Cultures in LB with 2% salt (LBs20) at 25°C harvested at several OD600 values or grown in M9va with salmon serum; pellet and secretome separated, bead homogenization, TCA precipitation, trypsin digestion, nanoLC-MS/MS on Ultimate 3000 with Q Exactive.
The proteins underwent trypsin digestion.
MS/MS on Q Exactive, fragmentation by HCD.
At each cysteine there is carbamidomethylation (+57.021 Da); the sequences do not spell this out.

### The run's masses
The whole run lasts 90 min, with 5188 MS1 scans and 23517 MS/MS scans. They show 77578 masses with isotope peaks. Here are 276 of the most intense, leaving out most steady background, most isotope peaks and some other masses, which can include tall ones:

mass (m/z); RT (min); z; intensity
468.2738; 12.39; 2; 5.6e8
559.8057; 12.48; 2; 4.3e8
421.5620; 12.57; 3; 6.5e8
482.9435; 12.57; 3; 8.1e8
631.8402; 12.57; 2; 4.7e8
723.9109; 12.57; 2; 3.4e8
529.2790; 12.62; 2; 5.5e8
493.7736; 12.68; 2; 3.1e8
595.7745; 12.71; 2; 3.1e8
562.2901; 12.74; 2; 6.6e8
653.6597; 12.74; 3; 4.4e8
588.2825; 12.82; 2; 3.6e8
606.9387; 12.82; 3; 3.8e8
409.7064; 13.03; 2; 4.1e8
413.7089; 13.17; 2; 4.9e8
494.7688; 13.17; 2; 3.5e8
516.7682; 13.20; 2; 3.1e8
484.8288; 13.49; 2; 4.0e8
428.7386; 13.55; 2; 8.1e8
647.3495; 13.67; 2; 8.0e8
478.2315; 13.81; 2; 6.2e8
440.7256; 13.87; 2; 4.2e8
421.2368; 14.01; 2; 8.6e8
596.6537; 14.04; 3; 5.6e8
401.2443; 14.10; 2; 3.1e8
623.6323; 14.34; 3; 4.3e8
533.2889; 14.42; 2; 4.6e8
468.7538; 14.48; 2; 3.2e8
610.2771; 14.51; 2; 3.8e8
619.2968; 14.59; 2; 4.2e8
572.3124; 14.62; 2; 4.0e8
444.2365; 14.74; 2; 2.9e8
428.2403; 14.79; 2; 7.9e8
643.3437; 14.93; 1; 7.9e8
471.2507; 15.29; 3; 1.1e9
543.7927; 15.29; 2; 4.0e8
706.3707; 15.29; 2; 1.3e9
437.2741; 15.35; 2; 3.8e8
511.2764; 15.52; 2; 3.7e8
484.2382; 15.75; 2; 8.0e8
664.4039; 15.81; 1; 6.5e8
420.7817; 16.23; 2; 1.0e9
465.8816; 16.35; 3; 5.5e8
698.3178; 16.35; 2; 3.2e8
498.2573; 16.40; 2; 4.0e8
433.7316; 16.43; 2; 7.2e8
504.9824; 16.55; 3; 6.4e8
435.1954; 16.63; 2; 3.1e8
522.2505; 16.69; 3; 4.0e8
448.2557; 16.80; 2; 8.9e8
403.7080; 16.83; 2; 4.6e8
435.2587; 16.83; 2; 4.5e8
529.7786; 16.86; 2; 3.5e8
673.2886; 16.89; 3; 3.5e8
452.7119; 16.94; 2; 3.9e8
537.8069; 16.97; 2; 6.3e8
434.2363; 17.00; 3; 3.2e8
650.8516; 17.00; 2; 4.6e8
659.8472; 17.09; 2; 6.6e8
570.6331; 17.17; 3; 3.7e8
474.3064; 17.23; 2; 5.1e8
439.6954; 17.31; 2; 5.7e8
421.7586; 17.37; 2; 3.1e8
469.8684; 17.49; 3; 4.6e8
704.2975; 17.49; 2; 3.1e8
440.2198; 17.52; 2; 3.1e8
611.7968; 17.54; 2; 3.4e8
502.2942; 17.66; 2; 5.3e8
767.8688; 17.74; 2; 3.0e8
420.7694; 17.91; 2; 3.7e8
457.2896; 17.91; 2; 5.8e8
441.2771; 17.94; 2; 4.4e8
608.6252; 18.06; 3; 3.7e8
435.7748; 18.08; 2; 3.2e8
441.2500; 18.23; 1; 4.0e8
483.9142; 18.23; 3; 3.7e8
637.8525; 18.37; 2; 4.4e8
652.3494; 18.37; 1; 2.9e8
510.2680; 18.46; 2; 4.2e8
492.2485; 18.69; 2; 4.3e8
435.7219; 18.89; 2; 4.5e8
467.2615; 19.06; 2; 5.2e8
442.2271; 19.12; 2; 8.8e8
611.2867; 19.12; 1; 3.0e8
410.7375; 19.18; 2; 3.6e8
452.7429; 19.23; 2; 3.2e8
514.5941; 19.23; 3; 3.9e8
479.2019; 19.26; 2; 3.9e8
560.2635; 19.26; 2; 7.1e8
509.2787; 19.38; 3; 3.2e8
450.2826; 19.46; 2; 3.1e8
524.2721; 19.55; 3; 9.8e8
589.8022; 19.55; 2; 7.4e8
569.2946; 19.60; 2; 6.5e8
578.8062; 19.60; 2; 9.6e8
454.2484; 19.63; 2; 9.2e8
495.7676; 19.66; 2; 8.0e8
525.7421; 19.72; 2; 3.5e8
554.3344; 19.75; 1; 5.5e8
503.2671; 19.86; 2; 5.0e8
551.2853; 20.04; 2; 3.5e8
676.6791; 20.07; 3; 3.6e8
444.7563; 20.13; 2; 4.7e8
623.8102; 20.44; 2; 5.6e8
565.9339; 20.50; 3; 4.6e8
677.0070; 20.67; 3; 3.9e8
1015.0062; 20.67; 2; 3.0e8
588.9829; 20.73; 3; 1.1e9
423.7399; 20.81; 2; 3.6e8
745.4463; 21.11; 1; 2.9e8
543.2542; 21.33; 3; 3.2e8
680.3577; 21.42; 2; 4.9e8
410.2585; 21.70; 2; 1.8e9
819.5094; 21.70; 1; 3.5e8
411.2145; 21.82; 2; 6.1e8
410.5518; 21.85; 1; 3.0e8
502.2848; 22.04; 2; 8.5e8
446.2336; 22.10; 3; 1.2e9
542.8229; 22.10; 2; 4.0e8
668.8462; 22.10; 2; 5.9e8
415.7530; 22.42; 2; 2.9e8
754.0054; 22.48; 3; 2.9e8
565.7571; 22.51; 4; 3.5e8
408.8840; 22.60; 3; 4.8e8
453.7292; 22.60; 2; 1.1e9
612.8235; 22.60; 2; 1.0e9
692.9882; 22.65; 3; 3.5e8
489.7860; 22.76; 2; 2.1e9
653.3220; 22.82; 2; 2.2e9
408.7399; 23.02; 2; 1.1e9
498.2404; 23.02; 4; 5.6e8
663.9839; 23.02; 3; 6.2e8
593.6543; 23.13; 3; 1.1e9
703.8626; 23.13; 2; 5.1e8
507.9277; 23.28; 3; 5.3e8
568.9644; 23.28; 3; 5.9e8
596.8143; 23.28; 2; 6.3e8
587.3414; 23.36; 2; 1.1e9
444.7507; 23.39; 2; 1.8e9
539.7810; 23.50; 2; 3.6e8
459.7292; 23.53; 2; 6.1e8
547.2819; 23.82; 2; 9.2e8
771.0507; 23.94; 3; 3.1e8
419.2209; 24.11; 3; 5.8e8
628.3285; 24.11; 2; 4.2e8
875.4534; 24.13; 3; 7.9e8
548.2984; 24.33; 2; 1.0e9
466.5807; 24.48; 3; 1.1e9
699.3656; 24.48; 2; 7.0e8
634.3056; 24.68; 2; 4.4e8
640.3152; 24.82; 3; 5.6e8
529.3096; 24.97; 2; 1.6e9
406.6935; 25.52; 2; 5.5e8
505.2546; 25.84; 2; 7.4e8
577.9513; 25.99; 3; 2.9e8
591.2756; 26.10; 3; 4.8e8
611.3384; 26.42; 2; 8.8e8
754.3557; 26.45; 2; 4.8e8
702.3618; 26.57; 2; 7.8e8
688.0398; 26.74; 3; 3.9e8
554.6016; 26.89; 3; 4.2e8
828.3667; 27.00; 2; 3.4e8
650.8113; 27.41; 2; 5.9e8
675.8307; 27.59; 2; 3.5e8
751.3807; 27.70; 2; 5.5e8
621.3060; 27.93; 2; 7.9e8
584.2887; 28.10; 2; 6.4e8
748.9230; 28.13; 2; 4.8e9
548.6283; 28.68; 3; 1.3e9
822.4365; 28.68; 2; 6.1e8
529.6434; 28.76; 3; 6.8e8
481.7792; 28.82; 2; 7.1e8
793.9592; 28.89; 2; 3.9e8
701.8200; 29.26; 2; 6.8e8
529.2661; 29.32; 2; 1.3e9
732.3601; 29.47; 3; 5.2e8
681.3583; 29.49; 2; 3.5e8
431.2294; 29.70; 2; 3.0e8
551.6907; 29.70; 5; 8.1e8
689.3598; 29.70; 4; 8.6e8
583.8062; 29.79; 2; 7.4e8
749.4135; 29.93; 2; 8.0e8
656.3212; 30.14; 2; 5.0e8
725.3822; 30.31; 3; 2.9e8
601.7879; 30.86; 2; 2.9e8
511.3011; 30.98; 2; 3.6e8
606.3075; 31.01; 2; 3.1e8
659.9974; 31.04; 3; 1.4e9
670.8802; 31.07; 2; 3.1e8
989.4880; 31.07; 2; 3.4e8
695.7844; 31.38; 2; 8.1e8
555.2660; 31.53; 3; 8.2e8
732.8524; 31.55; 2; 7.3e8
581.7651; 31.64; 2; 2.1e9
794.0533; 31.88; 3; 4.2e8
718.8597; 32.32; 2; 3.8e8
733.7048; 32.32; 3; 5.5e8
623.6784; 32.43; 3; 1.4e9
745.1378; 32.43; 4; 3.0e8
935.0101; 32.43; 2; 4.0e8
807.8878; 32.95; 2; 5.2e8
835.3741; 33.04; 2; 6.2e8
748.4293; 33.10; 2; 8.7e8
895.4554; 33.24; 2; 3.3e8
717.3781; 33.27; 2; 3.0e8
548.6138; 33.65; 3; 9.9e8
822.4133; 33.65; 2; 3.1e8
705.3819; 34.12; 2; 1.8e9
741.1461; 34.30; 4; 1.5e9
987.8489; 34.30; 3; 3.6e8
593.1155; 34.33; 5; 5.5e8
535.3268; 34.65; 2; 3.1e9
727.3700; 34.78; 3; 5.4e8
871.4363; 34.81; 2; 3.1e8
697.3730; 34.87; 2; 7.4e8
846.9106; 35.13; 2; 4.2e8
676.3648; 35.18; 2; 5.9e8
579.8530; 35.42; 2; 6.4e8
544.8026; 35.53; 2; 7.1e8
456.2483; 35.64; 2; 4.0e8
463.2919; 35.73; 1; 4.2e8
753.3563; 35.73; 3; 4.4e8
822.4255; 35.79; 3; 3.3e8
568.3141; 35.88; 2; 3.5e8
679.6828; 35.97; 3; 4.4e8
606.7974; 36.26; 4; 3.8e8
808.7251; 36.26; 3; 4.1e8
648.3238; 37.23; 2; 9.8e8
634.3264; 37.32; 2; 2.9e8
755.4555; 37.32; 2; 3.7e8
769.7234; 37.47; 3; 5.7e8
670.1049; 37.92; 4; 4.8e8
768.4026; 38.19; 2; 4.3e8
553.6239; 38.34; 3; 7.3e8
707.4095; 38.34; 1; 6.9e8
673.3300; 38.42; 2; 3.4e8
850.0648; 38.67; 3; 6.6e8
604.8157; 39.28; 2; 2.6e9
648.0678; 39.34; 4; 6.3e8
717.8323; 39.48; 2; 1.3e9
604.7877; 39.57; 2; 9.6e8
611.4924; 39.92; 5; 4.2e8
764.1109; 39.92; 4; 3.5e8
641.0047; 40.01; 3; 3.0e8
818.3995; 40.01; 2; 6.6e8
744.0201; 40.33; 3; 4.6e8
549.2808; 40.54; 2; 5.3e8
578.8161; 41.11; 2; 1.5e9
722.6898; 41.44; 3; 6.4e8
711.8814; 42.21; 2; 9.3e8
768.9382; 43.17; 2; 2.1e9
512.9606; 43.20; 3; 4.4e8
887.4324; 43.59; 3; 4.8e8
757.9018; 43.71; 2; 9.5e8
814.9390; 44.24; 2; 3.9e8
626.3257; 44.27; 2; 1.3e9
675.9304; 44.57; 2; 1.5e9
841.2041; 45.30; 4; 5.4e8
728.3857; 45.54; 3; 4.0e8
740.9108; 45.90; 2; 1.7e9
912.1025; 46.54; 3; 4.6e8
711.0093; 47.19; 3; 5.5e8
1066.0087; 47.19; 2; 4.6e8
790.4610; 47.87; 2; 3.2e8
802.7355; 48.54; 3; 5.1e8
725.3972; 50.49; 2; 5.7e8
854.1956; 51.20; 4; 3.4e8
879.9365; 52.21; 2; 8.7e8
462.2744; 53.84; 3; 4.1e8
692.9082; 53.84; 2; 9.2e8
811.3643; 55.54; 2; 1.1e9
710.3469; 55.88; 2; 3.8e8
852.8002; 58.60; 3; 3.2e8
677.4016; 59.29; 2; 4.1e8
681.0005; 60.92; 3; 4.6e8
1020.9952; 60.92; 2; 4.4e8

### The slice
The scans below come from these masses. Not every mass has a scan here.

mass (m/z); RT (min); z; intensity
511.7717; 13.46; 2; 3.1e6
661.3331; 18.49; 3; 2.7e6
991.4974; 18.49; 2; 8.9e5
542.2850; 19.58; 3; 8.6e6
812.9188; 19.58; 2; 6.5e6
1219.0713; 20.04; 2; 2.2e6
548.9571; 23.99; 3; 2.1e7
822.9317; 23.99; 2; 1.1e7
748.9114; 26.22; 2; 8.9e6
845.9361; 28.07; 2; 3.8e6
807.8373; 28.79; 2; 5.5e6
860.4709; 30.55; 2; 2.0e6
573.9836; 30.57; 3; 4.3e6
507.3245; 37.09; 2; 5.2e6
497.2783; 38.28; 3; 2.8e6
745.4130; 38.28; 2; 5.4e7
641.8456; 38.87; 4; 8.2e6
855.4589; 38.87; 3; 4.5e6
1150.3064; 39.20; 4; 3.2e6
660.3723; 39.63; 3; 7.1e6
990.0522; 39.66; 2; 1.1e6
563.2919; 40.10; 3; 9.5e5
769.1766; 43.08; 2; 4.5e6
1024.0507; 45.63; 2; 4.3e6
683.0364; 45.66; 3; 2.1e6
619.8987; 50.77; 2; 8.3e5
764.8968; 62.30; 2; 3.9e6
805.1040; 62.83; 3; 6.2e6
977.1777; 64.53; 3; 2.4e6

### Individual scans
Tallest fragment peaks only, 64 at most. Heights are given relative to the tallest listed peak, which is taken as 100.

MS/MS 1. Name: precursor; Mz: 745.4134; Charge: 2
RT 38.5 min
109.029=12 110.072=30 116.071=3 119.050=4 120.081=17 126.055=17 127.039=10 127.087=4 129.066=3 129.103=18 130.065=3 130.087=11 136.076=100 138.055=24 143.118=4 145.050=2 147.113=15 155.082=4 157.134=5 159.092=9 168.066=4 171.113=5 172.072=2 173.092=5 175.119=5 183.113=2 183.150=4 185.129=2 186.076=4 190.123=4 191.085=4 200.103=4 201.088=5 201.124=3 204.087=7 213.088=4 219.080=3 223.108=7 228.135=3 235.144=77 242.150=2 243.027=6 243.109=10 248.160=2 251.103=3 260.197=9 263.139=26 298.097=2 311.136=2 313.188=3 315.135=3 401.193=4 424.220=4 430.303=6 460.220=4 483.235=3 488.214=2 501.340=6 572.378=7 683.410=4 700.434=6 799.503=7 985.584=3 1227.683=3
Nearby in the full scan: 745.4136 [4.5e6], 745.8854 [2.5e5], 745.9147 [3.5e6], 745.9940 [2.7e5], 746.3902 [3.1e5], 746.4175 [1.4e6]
Peptide matches:
1) YVAGNWVQAAGLLK - confident
Annotation: 136.076 (Y immonium), 235.144 (a2), 263.139 (b2), 129.103 (y1-H2O), 147.113 (y1), 130.087 (y1-NH3), 243.109 (AGN internal), 260.197 (y2), 159.092 (W immonium), 572.378 (y6), 799.503 (y8), 430.303 (y4), 501.340 (y5), 700.434 (y7), 171.113 (VA internal), 143.118 (VA-CO internal), 683.410 (y7-NH3), 200.103 (QA internal), 228.135 (VQ internal), 313.188 (AAGL internal), 129.066 (AG internal), 1227.683 (y12), 985.584 (y9), 488.214 (b5-NH3), 172.072 (GN internal), 242.150 (AGL internal)

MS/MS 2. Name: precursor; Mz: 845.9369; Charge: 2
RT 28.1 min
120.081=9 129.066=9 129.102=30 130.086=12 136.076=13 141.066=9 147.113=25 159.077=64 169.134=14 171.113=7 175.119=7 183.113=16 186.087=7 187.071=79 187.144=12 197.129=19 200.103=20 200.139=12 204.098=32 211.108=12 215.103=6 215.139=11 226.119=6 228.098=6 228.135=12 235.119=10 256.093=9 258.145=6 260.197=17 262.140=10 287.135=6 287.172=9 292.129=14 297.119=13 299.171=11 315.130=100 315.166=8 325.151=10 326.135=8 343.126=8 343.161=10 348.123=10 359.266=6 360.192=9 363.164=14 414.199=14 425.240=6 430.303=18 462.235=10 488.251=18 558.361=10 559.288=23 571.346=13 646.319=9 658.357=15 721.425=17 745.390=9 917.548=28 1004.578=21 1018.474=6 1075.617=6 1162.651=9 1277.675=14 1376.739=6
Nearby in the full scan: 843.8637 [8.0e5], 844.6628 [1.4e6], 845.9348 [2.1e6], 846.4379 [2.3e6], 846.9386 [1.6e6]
Peptide matches:
1) DAQVDSASPVYQAVIK - confident
Annotation: 315.130 (b3), 187.071 (b2), 159.077 (a2), 129.102 (y1-H2O), 917.548 (y8), 147.113 (y1), 559.288 (PVYQA internal), 1004.578 (y9), 200.103 (AQ internal), 197.129 (PV internal), 430.303 (y4), 488.251 (PVYQ internal), 260.197 (y2), 721.425 (y6), 658.357 (PVYQAV internal), 292.129 (YQ internal), 414.199 (b4), 1277.675 (y12), 363.164 (YQA internal), 169.134 (PV-CO internal), 297.119 (b3-H2O), 136.076 (Y immonium), 130.086 (y1-NH3), 228.135 (QV internal), 200.139 (QV-CO internal), 299.171 (AQV internal), 558.361 (y5), 462.235 (VYQA internal), 343.161 (QVD internal), 360.192 (PVY internal), 1162.651 (y11), 171.113 (AV internal), 359.266 (y3), 215.103 (VD internal), 1376.739 (y13), 1075.617 (y10), 287.135 (a3)

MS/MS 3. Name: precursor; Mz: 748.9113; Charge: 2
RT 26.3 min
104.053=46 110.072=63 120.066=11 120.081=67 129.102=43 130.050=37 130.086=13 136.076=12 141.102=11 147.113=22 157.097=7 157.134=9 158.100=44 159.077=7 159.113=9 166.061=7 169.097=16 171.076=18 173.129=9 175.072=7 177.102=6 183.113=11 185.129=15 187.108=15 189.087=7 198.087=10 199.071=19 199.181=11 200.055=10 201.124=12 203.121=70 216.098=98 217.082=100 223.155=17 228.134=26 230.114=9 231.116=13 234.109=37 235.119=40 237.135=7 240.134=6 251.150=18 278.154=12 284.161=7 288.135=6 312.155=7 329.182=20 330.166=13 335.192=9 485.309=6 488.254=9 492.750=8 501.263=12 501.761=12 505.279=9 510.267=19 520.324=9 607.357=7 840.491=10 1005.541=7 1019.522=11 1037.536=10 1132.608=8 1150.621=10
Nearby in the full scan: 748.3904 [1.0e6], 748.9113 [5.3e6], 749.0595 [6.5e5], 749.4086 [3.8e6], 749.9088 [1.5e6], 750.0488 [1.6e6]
Peptide matches:
1) VGLLHSQNTSLINT - tentative
2) VGLLHSQNTSLLNT - tentative
I/L variants: identical fragment masses.
Annotation for the leading candidate: 217.082 (y2-NH3), 216.098 (y2-H2O), 110.072 (H immonium), 129.102 (a2), 234.109 (y2), 329.182 (y3-H2O), 510.267 (b10-H2O++), 330.166 (y3-NH3), 1019.522 (b10-H2O), 120.066 (y1), 1150.621 (b11), 1037.536 (b10), 520.324 (b5), 1132.608 (b11-H2O), 157.097 (b2), 607.357 (b6)

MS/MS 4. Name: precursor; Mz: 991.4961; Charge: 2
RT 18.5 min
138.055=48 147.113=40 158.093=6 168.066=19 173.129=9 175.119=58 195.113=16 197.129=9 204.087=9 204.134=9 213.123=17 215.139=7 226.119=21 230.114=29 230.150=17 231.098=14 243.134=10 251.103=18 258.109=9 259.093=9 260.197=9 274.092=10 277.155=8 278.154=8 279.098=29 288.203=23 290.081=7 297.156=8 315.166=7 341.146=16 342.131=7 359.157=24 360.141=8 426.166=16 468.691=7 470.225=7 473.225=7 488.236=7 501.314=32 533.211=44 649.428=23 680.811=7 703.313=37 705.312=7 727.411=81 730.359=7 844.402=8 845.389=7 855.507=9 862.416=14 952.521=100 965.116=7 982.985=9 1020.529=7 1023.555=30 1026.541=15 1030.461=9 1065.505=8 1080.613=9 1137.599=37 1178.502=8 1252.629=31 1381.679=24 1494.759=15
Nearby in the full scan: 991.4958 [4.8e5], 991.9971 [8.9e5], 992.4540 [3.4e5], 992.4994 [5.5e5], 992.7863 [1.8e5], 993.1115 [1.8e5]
Peptide matches:
1) KTQ[Deamidated]ELEDNAPQPENVLR - fairly confident
Annotation: 952.521 (y8), 727.411 (y6), 175.119 (y1), 1137.599 (y10), 501.314 (y4), 1252.629 (y11), 1023.555 (y9), 1381.679 (y12), 288.203 (y2), 226.119 (PQ internal), 213.123 (b2-NH3), 230.150 (b2), 341.146 (PEN internal), 1494.759 (y13), 231.098 (TQ[Deamidated] internal), 243.134 (EL internal), 1030.461 (b9), 259.093 (Q[Deamidated]E internal), 982.985 (prec-NH3++), 297.156 (APQ internal), 360.141 (TQ[Deamidated]E internal), 845.389 (b7), 730.359 (b6), 342.131 (TQ[Deamidated]E-H2O internal), 470.225 (b4-H2O), 488.236 (b4), 215.139 (EL-CO internal), 473.225 (TQ[Deamidated]EL internal), 158.093 (y1-NH3)

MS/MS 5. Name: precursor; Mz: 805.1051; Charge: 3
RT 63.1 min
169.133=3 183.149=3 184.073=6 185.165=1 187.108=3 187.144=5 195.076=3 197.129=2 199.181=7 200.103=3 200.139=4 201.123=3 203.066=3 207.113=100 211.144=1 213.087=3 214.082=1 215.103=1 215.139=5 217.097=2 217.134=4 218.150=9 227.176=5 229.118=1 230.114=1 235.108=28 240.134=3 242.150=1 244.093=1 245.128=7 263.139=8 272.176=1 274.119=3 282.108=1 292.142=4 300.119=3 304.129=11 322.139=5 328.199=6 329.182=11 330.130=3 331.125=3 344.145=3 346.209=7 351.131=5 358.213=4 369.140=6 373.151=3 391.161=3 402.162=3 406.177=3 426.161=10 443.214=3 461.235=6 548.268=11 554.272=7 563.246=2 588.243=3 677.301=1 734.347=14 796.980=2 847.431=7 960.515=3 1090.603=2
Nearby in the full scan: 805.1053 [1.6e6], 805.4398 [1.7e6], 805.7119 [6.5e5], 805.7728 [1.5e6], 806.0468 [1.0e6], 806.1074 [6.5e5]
Peptide matches:
1) SFSSFSALRPFLIILWSDQAK - fairly confident
Annotation: 207.113 (a2), 235.108 (b2), 734.347 (y6), 329.182 (y3-NH3), 304.129 (b3-H2O), 548.268 (y5), 218.150 (y2), 245.128 (PF internal), 199.181 (LI-CO internal), 847.431 (y7), 346.209 (y3), 328.199 (y3-H2O), 461.235 (y4), 322.139 (b3), 227.176 (LI internal), 217.134 (PF-CO internal), 358.213 (PFL internal), 200.139 (y2-H2O), 331.125 (SDQ internal), 201.123 (y2-NH3), 274.119 (WS internal), 203.066 (SD internal), 960.515 (y8), 391.161 (b4-H2O), 200.103 (QA internal), 402.162 (SDQA internal), 217.097 (b2-H2O), 244.093 (DQ internal)

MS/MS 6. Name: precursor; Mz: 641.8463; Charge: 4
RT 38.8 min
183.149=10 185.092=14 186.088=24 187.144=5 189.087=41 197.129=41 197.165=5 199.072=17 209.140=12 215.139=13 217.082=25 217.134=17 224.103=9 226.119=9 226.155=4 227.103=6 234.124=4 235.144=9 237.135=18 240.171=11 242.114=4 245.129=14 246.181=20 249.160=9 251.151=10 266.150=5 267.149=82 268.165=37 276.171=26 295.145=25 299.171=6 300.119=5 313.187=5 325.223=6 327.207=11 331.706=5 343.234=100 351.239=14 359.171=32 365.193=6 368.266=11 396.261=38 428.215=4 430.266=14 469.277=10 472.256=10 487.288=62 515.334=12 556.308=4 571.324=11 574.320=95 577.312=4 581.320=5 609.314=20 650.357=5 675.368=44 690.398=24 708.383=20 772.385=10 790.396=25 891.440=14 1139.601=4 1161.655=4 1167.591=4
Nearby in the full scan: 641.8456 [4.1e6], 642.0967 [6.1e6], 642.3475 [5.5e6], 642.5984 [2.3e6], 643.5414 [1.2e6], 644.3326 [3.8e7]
Peptide matches:
1) FFKPGLPFNLHVYLTDTSGSPVK - confident
Annotation: 343.234 (y3), 574.320 (y6), 267.149 (a2), 487.288 (y5), 675.368 (y7), 189.087 (TS internal), 197.129 (PV internal), 396.261 (KPGL internal), 268.165 (PGL internal), 359.171 (PFN internal), 276.171 (FK internal), 217.082 (TD internal), 790.396 (y8), 295.145 (b2), 690.398 (b6), 246.181 (y2), 708.383 (PFNLHV internal), 609.314 (PFNLH internal), 237.135 (HV internal), 199.072 (TD-H2O internal), 217.134 (PF-CO internal), 185.092 (SP internal), 891.440 (y9), 245.129 (PF internal), 430.266 (y4), 215.139 (LT internal), 209.140 (HV-CO internal), 772.385 (y8-H2O), 251.151 (LH internal), 469.277 (y5-H2O), 472.256 (LPFN internal), 235.144 (y5-H2O++), 224.103 (GSP-H2O internal), 325.223 (y3-H2O), 365.193 (NLH internal), 187.144 (LT-CO internal), 1167.591 (y11), 226.155 (KP internal), 1161.655 (b10), 577.312 (b5), 242.114 (GSP internal), 556.308 (y6-H2O)

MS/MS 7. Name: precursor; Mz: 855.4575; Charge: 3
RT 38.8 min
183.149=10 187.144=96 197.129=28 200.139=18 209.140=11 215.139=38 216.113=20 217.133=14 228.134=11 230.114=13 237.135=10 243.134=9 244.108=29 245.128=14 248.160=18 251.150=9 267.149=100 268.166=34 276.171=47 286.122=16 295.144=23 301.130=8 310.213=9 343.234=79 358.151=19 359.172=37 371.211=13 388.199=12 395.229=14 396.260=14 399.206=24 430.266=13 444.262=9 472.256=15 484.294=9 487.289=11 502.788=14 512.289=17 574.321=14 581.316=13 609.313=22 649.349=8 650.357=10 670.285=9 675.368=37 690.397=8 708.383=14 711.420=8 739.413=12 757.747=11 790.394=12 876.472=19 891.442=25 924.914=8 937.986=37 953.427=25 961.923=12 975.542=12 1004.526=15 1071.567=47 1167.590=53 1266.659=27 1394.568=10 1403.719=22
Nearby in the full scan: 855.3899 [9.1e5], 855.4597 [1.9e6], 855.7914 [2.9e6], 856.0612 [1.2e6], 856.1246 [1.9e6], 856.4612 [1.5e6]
Same neutral mass as scan 6, in a different charge state and at about the same time. The peaks in common include that scan's y3, y4, y5, y6, y7, y8, y9 and y11.
Peptide matches:
1) FFKPGLPFNLHVYLTDTSGSPVK - confident
Annotation: 267.149 (a2), 343.234 (y3), 1167.590 (y11), 1071.567 (y20++), 359.172 (PFN internal), 937.986 (y17++), 675.368 (y7), 268.166 (PGL internal), 1266.659 (y12), 891.442 (y9), 295.144 (b2), 1403.719 (y13), 609.313 (PFNLH internal), 512.289 (PGLPF internal), 472.256 (LPFN internal), 1004.526 (y10), 396.260 (KPGL internal), 574.321 (y6), 708.383 (PFNLHV internal), 430.266 (y4), 790.394 (y8), 487.289 (y5), 690.397 (b6)

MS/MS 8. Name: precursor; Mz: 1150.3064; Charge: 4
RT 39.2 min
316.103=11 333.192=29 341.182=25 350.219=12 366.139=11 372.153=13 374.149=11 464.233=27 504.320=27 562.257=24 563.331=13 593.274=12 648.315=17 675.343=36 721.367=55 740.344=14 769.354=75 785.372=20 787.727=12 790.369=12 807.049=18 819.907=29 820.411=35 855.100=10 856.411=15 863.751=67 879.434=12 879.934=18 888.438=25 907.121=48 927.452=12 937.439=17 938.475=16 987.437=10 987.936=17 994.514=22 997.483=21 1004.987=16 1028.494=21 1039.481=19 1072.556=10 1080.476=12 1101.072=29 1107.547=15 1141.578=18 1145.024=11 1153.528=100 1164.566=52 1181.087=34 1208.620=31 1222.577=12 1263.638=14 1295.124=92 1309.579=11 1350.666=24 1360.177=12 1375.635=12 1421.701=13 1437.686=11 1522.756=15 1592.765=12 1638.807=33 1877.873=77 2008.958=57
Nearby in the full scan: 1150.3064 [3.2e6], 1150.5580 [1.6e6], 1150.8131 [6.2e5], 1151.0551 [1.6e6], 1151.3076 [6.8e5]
Peptide matches: not identified

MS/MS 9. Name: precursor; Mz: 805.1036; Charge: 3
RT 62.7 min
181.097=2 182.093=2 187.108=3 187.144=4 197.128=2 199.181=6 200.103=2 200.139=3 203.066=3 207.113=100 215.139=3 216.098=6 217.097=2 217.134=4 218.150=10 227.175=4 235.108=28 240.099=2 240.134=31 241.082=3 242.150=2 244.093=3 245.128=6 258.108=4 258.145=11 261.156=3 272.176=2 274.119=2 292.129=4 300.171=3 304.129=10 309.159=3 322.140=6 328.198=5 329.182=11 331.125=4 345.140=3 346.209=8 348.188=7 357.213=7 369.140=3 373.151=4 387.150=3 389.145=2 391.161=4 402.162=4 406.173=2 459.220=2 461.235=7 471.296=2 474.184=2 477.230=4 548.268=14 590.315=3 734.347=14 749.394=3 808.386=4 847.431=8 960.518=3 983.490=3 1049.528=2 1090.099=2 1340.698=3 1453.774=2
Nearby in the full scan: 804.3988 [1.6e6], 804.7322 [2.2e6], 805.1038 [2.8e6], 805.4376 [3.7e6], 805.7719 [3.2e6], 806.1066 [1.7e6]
Same precursor as scan 5 and at about the same time. Shared peaks include scan 5's b3, y2, y3, y4, y5, y6, y7 and y8.
Peptide matches:
1) SFSSFSALRPFLIILWSDQAK - confident
Annotation: 207.113 (a2), 235.108 (b2), 734.347 (y6), 548.268 (y5), 329.182 (y3-NH3), 218.150 (y2), 304.129 (b3-H2O), 346.209 (y3), 847.431 (y7), 461.235 (y4), 245.128 (PF internal), 322.140 (b3), 216.098 (DQ-CO internal), 199.181 (LI-CO internal), 328.198 (y3-H2O), 217.134 (PF-CO internal), 402.162 (SDQA internal), 331.125 (SDQ internal), 227.175 (LI internal), 391.161 (b4-H2O), 300.171 (LW internal), 960.518 (y8), 244.093 (DQ internal), 203.066 (SD internal), 200.139 (y2-H2O), 1340.698 (b12), 983.490 (b9), 1090.099 (y19++), 1453.774 (b13), 217.097 (b2-H2O), 200.103 (QA internal), 471.296 (PFLI internal), 389.145 (WSD internal), 272.176 (LW-CO internal), 274.119 (WS internal)

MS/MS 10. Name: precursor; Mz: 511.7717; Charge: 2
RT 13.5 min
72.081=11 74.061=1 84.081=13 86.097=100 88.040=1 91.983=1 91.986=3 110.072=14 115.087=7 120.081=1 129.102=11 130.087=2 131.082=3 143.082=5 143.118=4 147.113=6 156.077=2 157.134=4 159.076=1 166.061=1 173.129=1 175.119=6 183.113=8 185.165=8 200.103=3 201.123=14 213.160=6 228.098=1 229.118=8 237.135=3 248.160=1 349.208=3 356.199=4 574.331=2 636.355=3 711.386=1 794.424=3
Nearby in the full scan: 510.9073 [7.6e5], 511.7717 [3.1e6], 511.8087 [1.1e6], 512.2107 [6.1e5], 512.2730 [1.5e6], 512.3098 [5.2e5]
Peptide matches:
1) LDGTSSLTTK - confident
Annotation: 86.097 (L/I immonium), 201.123 (a2), 84.081 (K-NH3 immonium), 129.102 (y1-H2O), 229.118 (b2), 147.113 (y1), 349.208 (y3), 636.355 (y6), 131.082 (GT-CO internal), 794.424 (y8), 130.087 (y1-NH3), 159.076 (GT internal), 248.160 (y2), 74.061 (T immonium), 88.040 (D immonium)

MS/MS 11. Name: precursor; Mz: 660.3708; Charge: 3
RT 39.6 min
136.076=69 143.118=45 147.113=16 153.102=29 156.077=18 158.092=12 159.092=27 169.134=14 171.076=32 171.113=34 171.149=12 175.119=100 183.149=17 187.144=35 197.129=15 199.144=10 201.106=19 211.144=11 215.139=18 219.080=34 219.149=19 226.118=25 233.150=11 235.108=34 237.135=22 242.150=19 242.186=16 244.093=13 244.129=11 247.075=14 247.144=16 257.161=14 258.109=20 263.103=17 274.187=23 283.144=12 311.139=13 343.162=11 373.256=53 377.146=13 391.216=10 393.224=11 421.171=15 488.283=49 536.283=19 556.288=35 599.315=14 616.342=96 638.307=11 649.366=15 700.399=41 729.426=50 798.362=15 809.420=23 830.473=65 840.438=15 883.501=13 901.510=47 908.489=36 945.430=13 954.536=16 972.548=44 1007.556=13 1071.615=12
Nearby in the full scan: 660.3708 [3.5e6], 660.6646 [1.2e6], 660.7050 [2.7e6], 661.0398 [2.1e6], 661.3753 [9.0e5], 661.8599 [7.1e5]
Peptide matches:
1) LKQEYFVVAATLQDVVR - confident
Annotation: 175.119 (y1), 616.342 (y5), 136.076 (Y immonium), 830.473 (y7), 373.256 (y3), 729.426 (y6), 488.283 (y4), 901.510 (y8), 143.118 (VA-CO internal), 972.548 (y9), 908.489 (b7), 187.144 (TL-CO internal), 171.113 (VA internal), 226.118 (AAT-H2O internal), 809.420 (b6), 274.187 (y2), 258.109 (QE internal), 242.150 (LQ internal), 219.149 (FV-CO internal), 215.139 (TL internal), 954.536 (y9-H2O), 247.144 (FV internal), 242.186 (b2), 197.129 (TL-H2O internal), 421.171 (QEY internal), 257.161 (y2-NH3), 599.315 (y5-NH3), 883.501 (y8-H2O), 244.093 (QD internal), 1007.556 (b8), 311.139 (YF internal), 283.144 (YF-CO internal), 1071.615 (y10), 158.092 (y1-NH3), 171.149 (VV-CO internal), 244.129 (AAT internal), 343.162 (QDV internal), 199.144 (VV internal)

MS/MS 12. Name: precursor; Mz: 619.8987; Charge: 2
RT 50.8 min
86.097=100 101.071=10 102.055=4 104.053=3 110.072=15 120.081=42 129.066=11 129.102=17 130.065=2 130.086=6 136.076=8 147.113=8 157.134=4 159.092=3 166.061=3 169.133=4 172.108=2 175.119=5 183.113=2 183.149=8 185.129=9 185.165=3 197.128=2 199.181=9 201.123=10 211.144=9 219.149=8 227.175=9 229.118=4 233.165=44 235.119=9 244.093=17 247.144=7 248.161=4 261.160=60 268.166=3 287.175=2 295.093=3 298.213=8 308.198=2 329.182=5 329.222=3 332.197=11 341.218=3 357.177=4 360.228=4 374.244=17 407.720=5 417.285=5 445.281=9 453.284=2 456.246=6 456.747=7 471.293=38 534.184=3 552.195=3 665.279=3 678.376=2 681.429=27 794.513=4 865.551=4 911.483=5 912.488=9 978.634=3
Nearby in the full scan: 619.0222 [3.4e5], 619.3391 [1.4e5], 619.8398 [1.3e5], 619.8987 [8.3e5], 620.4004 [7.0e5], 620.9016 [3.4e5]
Peptide matches:
1) IFIAIPLPLGGK - confident
Annotation: 86.097 (L/I immonium), 261.160 (b2), 233.165 (a2), 120.081 (F immonium), 471.293 (y5), 681.429 (y7), 374.244 (b3), 129.102 (y1-H2O), 332.197 (FIA internal), 211.144 (IP internal), 185.129 (IA internal), 445.281 (b4), 298.213 (IAI internal), 147.113 (y1), 183.149 (IP-CO internal), 130.086 (y1-NH3), 417.285 (a4), 865.551 (b8), 157.134 (IA-CO internal), 794.513 (y8), 341.218 (y7++), 268.166 (PLG internal), 978.634 (b9), 308.198 (PLP internal)

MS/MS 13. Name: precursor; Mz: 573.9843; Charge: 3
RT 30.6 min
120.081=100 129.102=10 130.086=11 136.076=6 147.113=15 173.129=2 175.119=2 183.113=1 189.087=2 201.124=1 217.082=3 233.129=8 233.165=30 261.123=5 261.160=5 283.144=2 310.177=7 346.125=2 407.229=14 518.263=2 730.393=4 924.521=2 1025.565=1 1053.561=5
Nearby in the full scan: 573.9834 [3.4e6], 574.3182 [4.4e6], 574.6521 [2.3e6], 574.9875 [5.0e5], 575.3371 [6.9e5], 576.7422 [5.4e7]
Peptide matches:
1) FLSEEVRPLLEPYK - fairly confident
Annotation: 120.081 (F immonium), 233.165 (a2), 147.113 (y1), 407.229 (y3), 130.086 (y1-NH3), 129.102 (y1-H2O), 233.129 (PY-CO internal), 310.177 (y2), 136.076 (Y immonium), 261.160 (b2), 261.123 (PY internal), 730.393 (y12++), 217.082 (SE internal), 189.087 (SE-CO internal), 346.125 (SEE internal), 173.129 (LS-CO internal), 518.263 (y4-H2O), 201.124 (LS internal), 183.113 (LS-H2O internal)

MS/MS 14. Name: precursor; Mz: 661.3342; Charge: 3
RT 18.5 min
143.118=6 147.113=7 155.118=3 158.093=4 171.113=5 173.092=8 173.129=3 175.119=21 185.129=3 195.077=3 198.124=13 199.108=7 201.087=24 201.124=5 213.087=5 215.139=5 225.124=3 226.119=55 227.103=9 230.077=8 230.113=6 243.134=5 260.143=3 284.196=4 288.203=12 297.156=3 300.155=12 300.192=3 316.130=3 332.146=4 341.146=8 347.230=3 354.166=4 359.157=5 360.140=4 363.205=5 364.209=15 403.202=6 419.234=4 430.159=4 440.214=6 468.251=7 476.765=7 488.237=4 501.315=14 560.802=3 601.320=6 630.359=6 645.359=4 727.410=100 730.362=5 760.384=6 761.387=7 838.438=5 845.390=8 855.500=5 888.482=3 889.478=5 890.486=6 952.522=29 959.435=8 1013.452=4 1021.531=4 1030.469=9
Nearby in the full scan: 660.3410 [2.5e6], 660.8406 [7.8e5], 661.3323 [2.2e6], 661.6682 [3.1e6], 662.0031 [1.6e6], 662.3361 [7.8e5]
The same neutral mass as scan 4, at another charge and at about the same time. Recurring here: that scan's b6, b7, b9, y1, y2, y4, y6 and y8.
Peptide matches:
1) KTQ[Deamidated]ELEDNAPQPENVLR - fairly confident
Annotation: 727.410 (y6), 226.119 (PQ internal), 952.522 (y8), 175.119 (y1), 364.209 (y6++), 501.315 (y4), 198.124 (PQ-CO internal), 288.203 (y2), 227.103 (PE internal), 1030.469 (b9), 341.146 (PEN internal), 230.077 (DN internal), 845.390 (b7), 959.435 (b8), 476.765 (y8++), 199.108 (PE-CO internal), 468.251 (y8-NH3++), 601.320 (b5), 440.214 (PENV internal), 630.359 (y5), 730.362 (b6), 215.139 (EL-CO internal), 838.438 (y7-NH3), 243.134 (EL internal), 488.237 (b4), 360.140 (TQ[Deamidated]E internal), 419.234 (y7-H2O++), 158.093 (y1-NH3), 430.159 (EDNA internal), 1013.452 (b9-NH3), 225.124 (EL-H2O internal), 297.156 (APQ internal)

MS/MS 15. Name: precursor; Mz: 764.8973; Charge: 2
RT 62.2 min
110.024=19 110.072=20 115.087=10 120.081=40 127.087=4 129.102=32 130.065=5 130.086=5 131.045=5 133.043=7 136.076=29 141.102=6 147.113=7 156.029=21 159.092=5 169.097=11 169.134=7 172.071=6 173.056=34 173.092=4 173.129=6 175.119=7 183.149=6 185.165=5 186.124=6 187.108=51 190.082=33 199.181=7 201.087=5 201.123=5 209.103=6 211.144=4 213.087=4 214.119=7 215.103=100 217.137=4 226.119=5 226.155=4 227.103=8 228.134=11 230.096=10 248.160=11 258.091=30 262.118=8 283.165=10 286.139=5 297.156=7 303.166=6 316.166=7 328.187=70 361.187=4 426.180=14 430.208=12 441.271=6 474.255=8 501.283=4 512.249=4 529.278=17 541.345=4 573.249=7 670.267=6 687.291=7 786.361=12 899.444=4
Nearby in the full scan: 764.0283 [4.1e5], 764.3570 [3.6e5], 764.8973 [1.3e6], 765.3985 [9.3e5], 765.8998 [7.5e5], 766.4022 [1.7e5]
Peptide matches:
1) DVILPCPAFNVING - leaning
Annotation: 215.103 (b2), 328.187 (b3), 187.108 (a2), 120.081 (F immonium), 173.056 (y2-NH3), 190.082 (y2), 258.091 (PC internal), 529.278 (PAFNV internal), 426.180 (PCPA internal), 430.208 (PAFN internal), 169.097 (PA internal), 228.134 (IN internal), 230.096 (PC-CO internal), 262.118 (FN internal), 573.249 (PCPAF internal), 316.166 (PAF internal), 687.291 (PCPAFN internal), 214.119 (NV internal), 133.043 (C(cam) immonium), 186.124 (NV-CO internal), 441.271 (b4), 303.166 (y3), 172.071 (y2-H2O), 141.102 (PA-CO internal), 183.149 (LP-CO internal), 286.139 (y3-NH3), 211.144 (LP internal), 361.187 (FNV internal)

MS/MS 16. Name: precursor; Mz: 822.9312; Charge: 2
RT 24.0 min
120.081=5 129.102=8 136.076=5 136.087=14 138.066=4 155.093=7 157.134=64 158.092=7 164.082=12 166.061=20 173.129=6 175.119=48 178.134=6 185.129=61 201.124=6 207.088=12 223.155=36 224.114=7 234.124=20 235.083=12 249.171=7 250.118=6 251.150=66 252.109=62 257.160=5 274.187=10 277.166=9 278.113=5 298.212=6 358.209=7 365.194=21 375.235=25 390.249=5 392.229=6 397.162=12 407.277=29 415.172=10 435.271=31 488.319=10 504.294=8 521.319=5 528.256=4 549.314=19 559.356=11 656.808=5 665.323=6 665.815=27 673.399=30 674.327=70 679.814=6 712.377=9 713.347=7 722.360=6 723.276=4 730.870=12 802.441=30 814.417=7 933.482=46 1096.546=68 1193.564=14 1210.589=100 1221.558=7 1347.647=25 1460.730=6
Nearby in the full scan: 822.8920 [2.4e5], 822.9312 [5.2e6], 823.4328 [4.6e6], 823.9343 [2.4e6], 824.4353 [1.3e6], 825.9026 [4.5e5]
Peptide matches:
1) AILHNYMENAITVR - confident
Annotation: 1210.589 (y10), 674.327 (y11++), 1096.546 (y9), 251.150 (LH internal), 157.134 (a2), 252.109 (HN internal), 185.129 (b2), 175.119 (y1), 933.482 (y8), 223.155 (LH-CO internal), 435.271 (b4), 802.441 (y7), 673.399 (y6), 407.277 (a4), 665.815 (y11-NH3++), 375.235 (y3), 1347.647 (y11), 365.194 (LHN internal), 549.314 (b5), 1193.564 (y10-NH3), 730.870 (y12++), 559.356 (y5), 488.319 (y4), 415.172 (HNY internal), 274.187 (y2), 712.377 (b6), 358.209 (y3-NH3), 158.092 (y1-NH3), 814.417 (prec-NH3++), 224.114 (HN-CO internal), 201.124 (TV internal), 298.212 (b3), 1460.730 (y12), 665.323 (y11-H2O++), 173.129 (TV-CO internal), 722.360 (y12-NH3++), 250.118 (NY-CO internal), 521.319 (a5), 278.113 (NY internal), 257.160 (y2-NH3), 136.076 (Y immonium), 528.256 (LHNY internal)

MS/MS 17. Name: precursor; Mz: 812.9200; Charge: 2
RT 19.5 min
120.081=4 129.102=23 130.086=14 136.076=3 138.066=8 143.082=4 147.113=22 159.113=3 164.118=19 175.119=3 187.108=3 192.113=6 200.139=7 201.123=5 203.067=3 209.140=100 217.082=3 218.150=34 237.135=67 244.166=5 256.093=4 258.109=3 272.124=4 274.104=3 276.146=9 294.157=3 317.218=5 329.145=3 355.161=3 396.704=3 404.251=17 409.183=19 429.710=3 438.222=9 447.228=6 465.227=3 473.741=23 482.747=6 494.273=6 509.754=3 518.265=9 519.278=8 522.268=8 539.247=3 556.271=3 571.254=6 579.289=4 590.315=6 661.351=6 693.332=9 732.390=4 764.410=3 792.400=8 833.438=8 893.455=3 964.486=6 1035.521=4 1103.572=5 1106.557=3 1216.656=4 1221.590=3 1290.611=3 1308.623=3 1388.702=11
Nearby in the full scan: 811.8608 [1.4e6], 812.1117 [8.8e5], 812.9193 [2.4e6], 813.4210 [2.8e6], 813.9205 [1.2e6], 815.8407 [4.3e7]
Peptide matches:
1) HVGDLGNVTAAADSVAK - confident
Annotation: 209.140 (a2), 237.135 (b2), 218.150 (y2), 129.102 (y1-H2O), 473.741 (b10-H2O++), 147.113 (y1), 409.183 (b4), 404.251 (y4), 130.086 (y1-NH3), 1388.702 (y15), 438.222 (b9-H2O++), 518.265 (b11++), 276.146 (b3-H2O), 693.332 (b7), 522.268 (b5), 792.400 (b8), 833.438 (y9), 519.278 (y5), 200.139 (y2-H2O), 590.315 (y6), 661.351 (y7), 964.486 (b10), 494.273 (a5), 447.228 (b9++), 482.747 (b10++), 317.218 (y3), 1103.572 (y12), 201.123 (y2-NH3), 272.124 (VGD internal), 732.390 (y8), 143.082 (AA internal), 256.093 (ADS-H2O internal), 1035.521 (b11), 579.289 (b6), 1216.656 (y13), 396.704 (b8++), 274.104 (ADS internal), 187.108 (SV internal), 258.109 (AAD internal), 893.455 (b9), 294.157 (b3), 1221.590 (b13), 1290.611 (b14-H2O), 329.145 (AAAD internal), 1308.623 (b14), 1106.557 (b12), 764.410 (a8), 203.067 (DS internal), 159.113 (SV-CO internal), 509.754 (b11-NH3++)

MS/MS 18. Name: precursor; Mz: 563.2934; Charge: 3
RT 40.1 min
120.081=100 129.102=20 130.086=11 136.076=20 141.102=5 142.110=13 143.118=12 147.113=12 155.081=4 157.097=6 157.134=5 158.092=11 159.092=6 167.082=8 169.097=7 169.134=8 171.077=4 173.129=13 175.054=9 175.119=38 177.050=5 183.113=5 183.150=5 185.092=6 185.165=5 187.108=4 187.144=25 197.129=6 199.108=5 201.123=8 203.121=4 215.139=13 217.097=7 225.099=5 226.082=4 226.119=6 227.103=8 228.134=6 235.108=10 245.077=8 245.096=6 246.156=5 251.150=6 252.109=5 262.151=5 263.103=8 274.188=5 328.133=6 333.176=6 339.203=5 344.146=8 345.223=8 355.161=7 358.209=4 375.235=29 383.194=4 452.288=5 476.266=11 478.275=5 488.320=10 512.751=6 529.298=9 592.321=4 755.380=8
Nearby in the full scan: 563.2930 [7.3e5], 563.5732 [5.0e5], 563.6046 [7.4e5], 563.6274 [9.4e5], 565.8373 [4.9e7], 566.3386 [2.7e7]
Relative to scan 16, the neutral mass is about 43.01 Da heavier. The peaks in common include scan 16's y1, y2, y3 and y4. Moved by the same mass: that scan's b2 to 228.134, b4 to 478.275, b5 to 592.321, b6 to 755.380.
Peptide matches:
1) [Carbamyl]-AILHNYMENAITVR - fairly confident
Annotation: 175.119 (y1), 375.235 (y3), 136.076 (Y immonium), 158.092 (y1-NH3), 488.320 (y4), 755.380 (b6), 228.134 (b2), 478.275 (b4), 274.188 (y2), 358.209 (y3-NH3), 592.321 (b5)

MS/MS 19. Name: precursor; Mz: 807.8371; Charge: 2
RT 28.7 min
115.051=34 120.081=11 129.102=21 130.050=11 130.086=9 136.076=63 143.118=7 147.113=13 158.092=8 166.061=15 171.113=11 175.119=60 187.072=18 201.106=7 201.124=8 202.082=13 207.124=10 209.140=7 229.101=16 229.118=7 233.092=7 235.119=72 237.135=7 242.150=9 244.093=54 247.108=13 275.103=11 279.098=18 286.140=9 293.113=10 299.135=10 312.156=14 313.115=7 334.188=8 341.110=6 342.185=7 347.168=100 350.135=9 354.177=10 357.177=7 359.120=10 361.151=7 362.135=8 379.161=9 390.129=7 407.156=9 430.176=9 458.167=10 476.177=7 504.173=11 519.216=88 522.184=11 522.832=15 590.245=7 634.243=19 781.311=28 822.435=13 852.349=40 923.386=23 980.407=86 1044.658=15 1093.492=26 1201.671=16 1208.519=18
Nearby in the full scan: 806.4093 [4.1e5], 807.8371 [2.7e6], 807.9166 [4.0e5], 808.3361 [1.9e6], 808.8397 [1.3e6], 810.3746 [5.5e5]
Peptide matches:
1) GGEYDLGAAFDGDGDR - confident
Annotation: 347.168 (y3), 519.216 (y5), 980.407 (y10), 136.076 (Y immonium), 175.119 (y1), 244.093 (b3), 852.349 (y8), 115.051 (b2), 781.311 (y7), 1093.492 (y11), 923.386 (y9), 634.243 (y6), 187.072 (GE internal), 279.098 (YD internal), 1208.519 (y12), 522.184 (b5), 120.081 (F immonium), 275.103 (EY-H2O internal), 171.113 (LG internal), 504.173 (b5-H2O), 293.113 (EY internal), 350.135 (GEY internal), 286.140 (DLG internal), 407.156 (b4), 379.161 (a4), 242.150 (LGA internal), 201.124 (DL-CO internal), 158.092 (y1-NH3), 143.118 (LG-CO internal), 229.118 (DL internal), 357.177 (DLGA internal)

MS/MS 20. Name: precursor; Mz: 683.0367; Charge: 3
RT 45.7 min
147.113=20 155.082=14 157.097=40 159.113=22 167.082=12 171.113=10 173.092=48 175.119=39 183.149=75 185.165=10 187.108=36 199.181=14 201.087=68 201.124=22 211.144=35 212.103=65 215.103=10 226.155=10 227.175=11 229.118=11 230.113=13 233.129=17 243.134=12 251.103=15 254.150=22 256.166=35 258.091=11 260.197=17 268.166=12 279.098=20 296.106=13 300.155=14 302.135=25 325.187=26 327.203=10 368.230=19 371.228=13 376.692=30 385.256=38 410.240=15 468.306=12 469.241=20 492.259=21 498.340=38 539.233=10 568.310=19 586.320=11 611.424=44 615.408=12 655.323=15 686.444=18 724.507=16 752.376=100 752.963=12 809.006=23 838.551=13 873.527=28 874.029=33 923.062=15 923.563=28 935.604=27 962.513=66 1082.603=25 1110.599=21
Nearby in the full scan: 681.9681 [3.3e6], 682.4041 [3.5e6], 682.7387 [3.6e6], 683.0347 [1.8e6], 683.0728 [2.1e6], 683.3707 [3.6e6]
Peptide matches:
1) VSVTQAVSVDVPLPYSMVR - fairly confident
Annotation: 752.376 (y6), 962.513 (y8), 175.119 (y1), 187.108 (b2), 376.692 (y6++), 302.135 (SVD internal), 159.113 (a2), 492.259 (y4), 568.310 (b6-H2O), 655.323 (y5), 268.166 (b3-H2O), 586.320 (b6)

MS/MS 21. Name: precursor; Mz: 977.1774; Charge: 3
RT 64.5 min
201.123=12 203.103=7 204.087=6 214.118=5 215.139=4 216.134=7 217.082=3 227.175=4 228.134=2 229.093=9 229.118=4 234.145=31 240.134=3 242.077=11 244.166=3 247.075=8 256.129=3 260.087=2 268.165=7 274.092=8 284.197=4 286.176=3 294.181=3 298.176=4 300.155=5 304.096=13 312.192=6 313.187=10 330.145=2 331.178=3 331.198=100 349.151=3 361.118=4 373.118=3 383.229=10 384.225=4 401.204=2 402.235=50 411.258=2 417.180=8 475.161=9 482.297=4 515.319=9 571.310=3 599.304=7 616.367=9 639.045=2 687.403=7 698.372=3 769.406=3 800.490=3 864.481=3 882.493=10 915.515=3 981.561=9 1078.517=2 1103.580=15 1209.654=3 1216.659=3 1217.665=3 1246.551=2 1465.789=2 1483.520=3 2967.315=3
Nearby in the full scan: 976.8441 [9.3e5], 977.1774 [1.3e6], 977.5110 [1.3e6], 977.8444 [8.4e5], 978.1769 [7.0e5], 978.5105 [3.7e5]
Peptide matches:
1) VPTLATDALVNGGMDGSILGMDLATLAPSK as its M+1 isotope - confident
Annotation: 331.198 (y3), 402.235 (y4), 234.145 (y2), 1103.580 (y11), 304.096 (GMD internal), 201.123 (SI internal), 242.077 (DGS-H2O internal), 882.493 (b9), 383.229 (PTLA internal), 313.187 (y3-H2O), 616.367 (y6), 229.093 (NGG internal), 981.561 (b10), 515.319 (y5), 417.180 (LGMD internal), 247.075 (MD internal), 268.165 (TLA-H2O internal), 216.134 (y2-H2O), 599.304 (PTLATD internal), 687.403 (y7), 312.192 (PTL internal), 214.118 (VN internal), 300.155 (DAL internal), 215.139 (TL internal), 227.175 (IL internal), 229.118 (DL internal), 284.197 (ALV internal), 298.176 (b3), 384.225 (y4-H2O), 482.297 (b5), 361.118 (GGMD internal), 256.129 (APS internal), 769.406 (b8), 1217.665 (y12 isotope), 1209.654 (b13), 1216.659 (y12), 294.181 (PTL-H2O internal), 864.481 (b9-H2O), 698.372 (b7), 915.515 (y9), 286.176 (TLA internal), 217.082 (TD internal), 800.490 (y8), 260.087 (DGS internal), 411.258 (b4), 401.204 (LATD internal)

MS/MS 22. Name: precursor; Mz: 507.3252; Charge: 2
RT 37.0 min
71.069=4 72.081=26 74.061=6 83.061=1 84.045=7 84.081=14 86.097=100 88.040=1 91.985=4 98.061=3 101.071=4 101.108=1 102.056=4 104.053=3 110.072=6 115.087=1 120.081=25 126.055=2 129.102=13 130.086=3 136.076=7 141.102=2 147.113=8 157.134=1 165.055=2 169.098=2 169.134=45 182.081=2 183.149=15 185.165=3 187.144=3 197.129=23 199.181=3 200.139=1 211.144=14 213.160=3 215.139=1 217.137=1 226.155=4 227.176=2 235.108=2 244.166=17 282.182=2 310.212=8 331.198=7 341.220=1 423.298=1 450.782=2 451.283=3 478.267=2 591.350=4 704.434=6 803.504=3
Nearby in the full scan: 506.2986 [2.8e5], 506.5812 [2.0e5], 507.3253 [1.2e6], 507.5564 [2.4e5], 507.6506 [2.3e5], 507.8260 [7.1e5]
Peptide matches:
1) LPVLLFSPK - confident
Annotation: 86.097 (L/I immonium), 169.134 (PV-CO internal), 72.081 (V immonium), 120.081 (F immonium), 197.129 (PV internal), 244.166 (y2), 183.149 (a2), 84.081 (K-NH3 immonium), 211.144 (b2), 129.102 (y1-H2O), 147.113 (y1), 310.212 (b3), 331.198 (y3), 704.434 (y6), 226.155 (y2-H2O), 591.350 (y5), 130.086 (y1-NH3), 199.181 (LL-CO internal), 185.165 (VL-CO internal), 213.160 (VL internal), 803.504 (y7), 227.176 (LL internal), 450.782 (y8++), 478.267 (y4), 235.108 (FS internal), 101.108 (K immonium), 423.298 (b4)

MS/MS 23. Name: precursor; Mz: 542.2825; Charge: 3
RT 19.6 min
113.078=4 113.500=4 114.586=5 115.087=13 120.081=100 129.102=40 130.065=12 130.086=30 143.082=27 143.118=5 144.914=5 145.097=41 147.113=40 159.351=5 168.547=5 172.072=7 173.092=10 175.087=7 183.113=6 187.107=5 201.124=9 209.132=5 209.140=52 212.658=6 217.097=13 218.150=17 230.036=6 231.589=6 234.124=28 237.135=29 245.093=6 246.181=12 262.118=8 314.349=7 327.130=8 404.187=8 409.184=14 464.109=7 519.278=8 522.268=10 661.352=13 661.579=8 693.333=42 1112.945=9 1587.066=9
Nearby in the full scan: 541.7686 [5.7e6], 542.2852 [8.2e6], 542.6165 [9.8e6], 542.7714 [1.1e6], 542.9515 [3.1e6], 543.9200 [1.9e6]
The same neutral mass as scan 17, in a different charge state and at about the same time. The peaks in common include scan 17's b2, b4, b5, b7, y1, y2, y5 and y7.
Peptide matches:
1) HVGDLGNVTAAADSVAK - confident
Annotation: 209.140 (a2), 693.333 (b7), 147.113 (y1), 129.102 (y1-H2O), 130.086 (y1-NH3), 237.135 (b2), 218.150 (y2), 409.184 (b4), 661.352 (y7), 522.268 (b5), 201.124 (y2-NH3), 519.278 (y5)

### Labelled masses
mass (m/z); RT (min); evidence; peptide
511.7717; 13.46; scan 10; LDGTSSLTTK
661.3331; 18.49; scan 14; KTQ[Deamidated]ELEDNAPQPENVLR
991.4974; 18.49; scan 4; KTQ[Deamidated]ELEDNAPQPENVLR
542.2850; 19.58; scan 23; HVGDLGNVTAAADSVAK
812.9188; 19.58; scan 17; HVGDLGNVTAAADSVAK
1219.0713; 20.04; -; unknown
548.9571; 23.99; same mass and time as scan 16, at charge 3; AILHNYMENAITVR
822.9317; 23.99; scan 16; AILHNYMENAITVR
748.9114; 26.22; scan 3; VGLLHSQNTSLINT (I or L uncertain)
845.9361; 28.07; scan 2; DAQVDSASPVYQAVIK
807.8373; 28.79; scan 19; GGEYDLGAAFDGDGDR
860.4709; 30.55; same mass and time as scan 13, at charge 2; FLSEEVRPLLEPYK
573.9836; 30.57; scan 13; FLSEEVRPLLEPYK
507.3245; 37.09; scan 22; LPVLLFSPK
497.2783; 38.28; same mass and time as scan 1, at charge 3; YVAGNWVQAAGLLK
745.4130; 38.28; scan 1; YVAGNWVQAAGLLK
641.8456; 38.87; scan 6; FFKPGLPFNLHVYLTDTSGSPVK
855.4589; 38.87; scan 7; FFKPGLPFNLHVYLTDTSGSPVK
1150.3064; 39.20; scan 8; unknown
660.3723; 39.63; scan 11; LKQEYFVVAATLQDVVR
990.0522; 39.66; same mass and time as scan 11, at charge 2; LKQEYFVVAATLQDVVR
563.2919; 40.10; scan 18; [Carbamyl]-AILHNYMENAITVR
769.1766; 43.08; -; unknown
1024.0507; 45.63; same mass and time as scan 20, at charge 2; VSVTQAVSVDVPLPYSMVR
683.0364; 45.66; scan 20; VSVTQAVSVDVPLPYSMVR
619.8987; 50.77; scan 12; IFIAIPLPLGGK
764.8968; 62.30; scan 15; DVILPCPAFNVING (uncertain)
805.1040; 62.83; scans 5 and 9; SFSSFSALRPFLIILWSDQAK
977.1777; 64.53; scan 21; VPTLATDALVNGGMDGSILGMDLATLAPSK as its M+1 isotope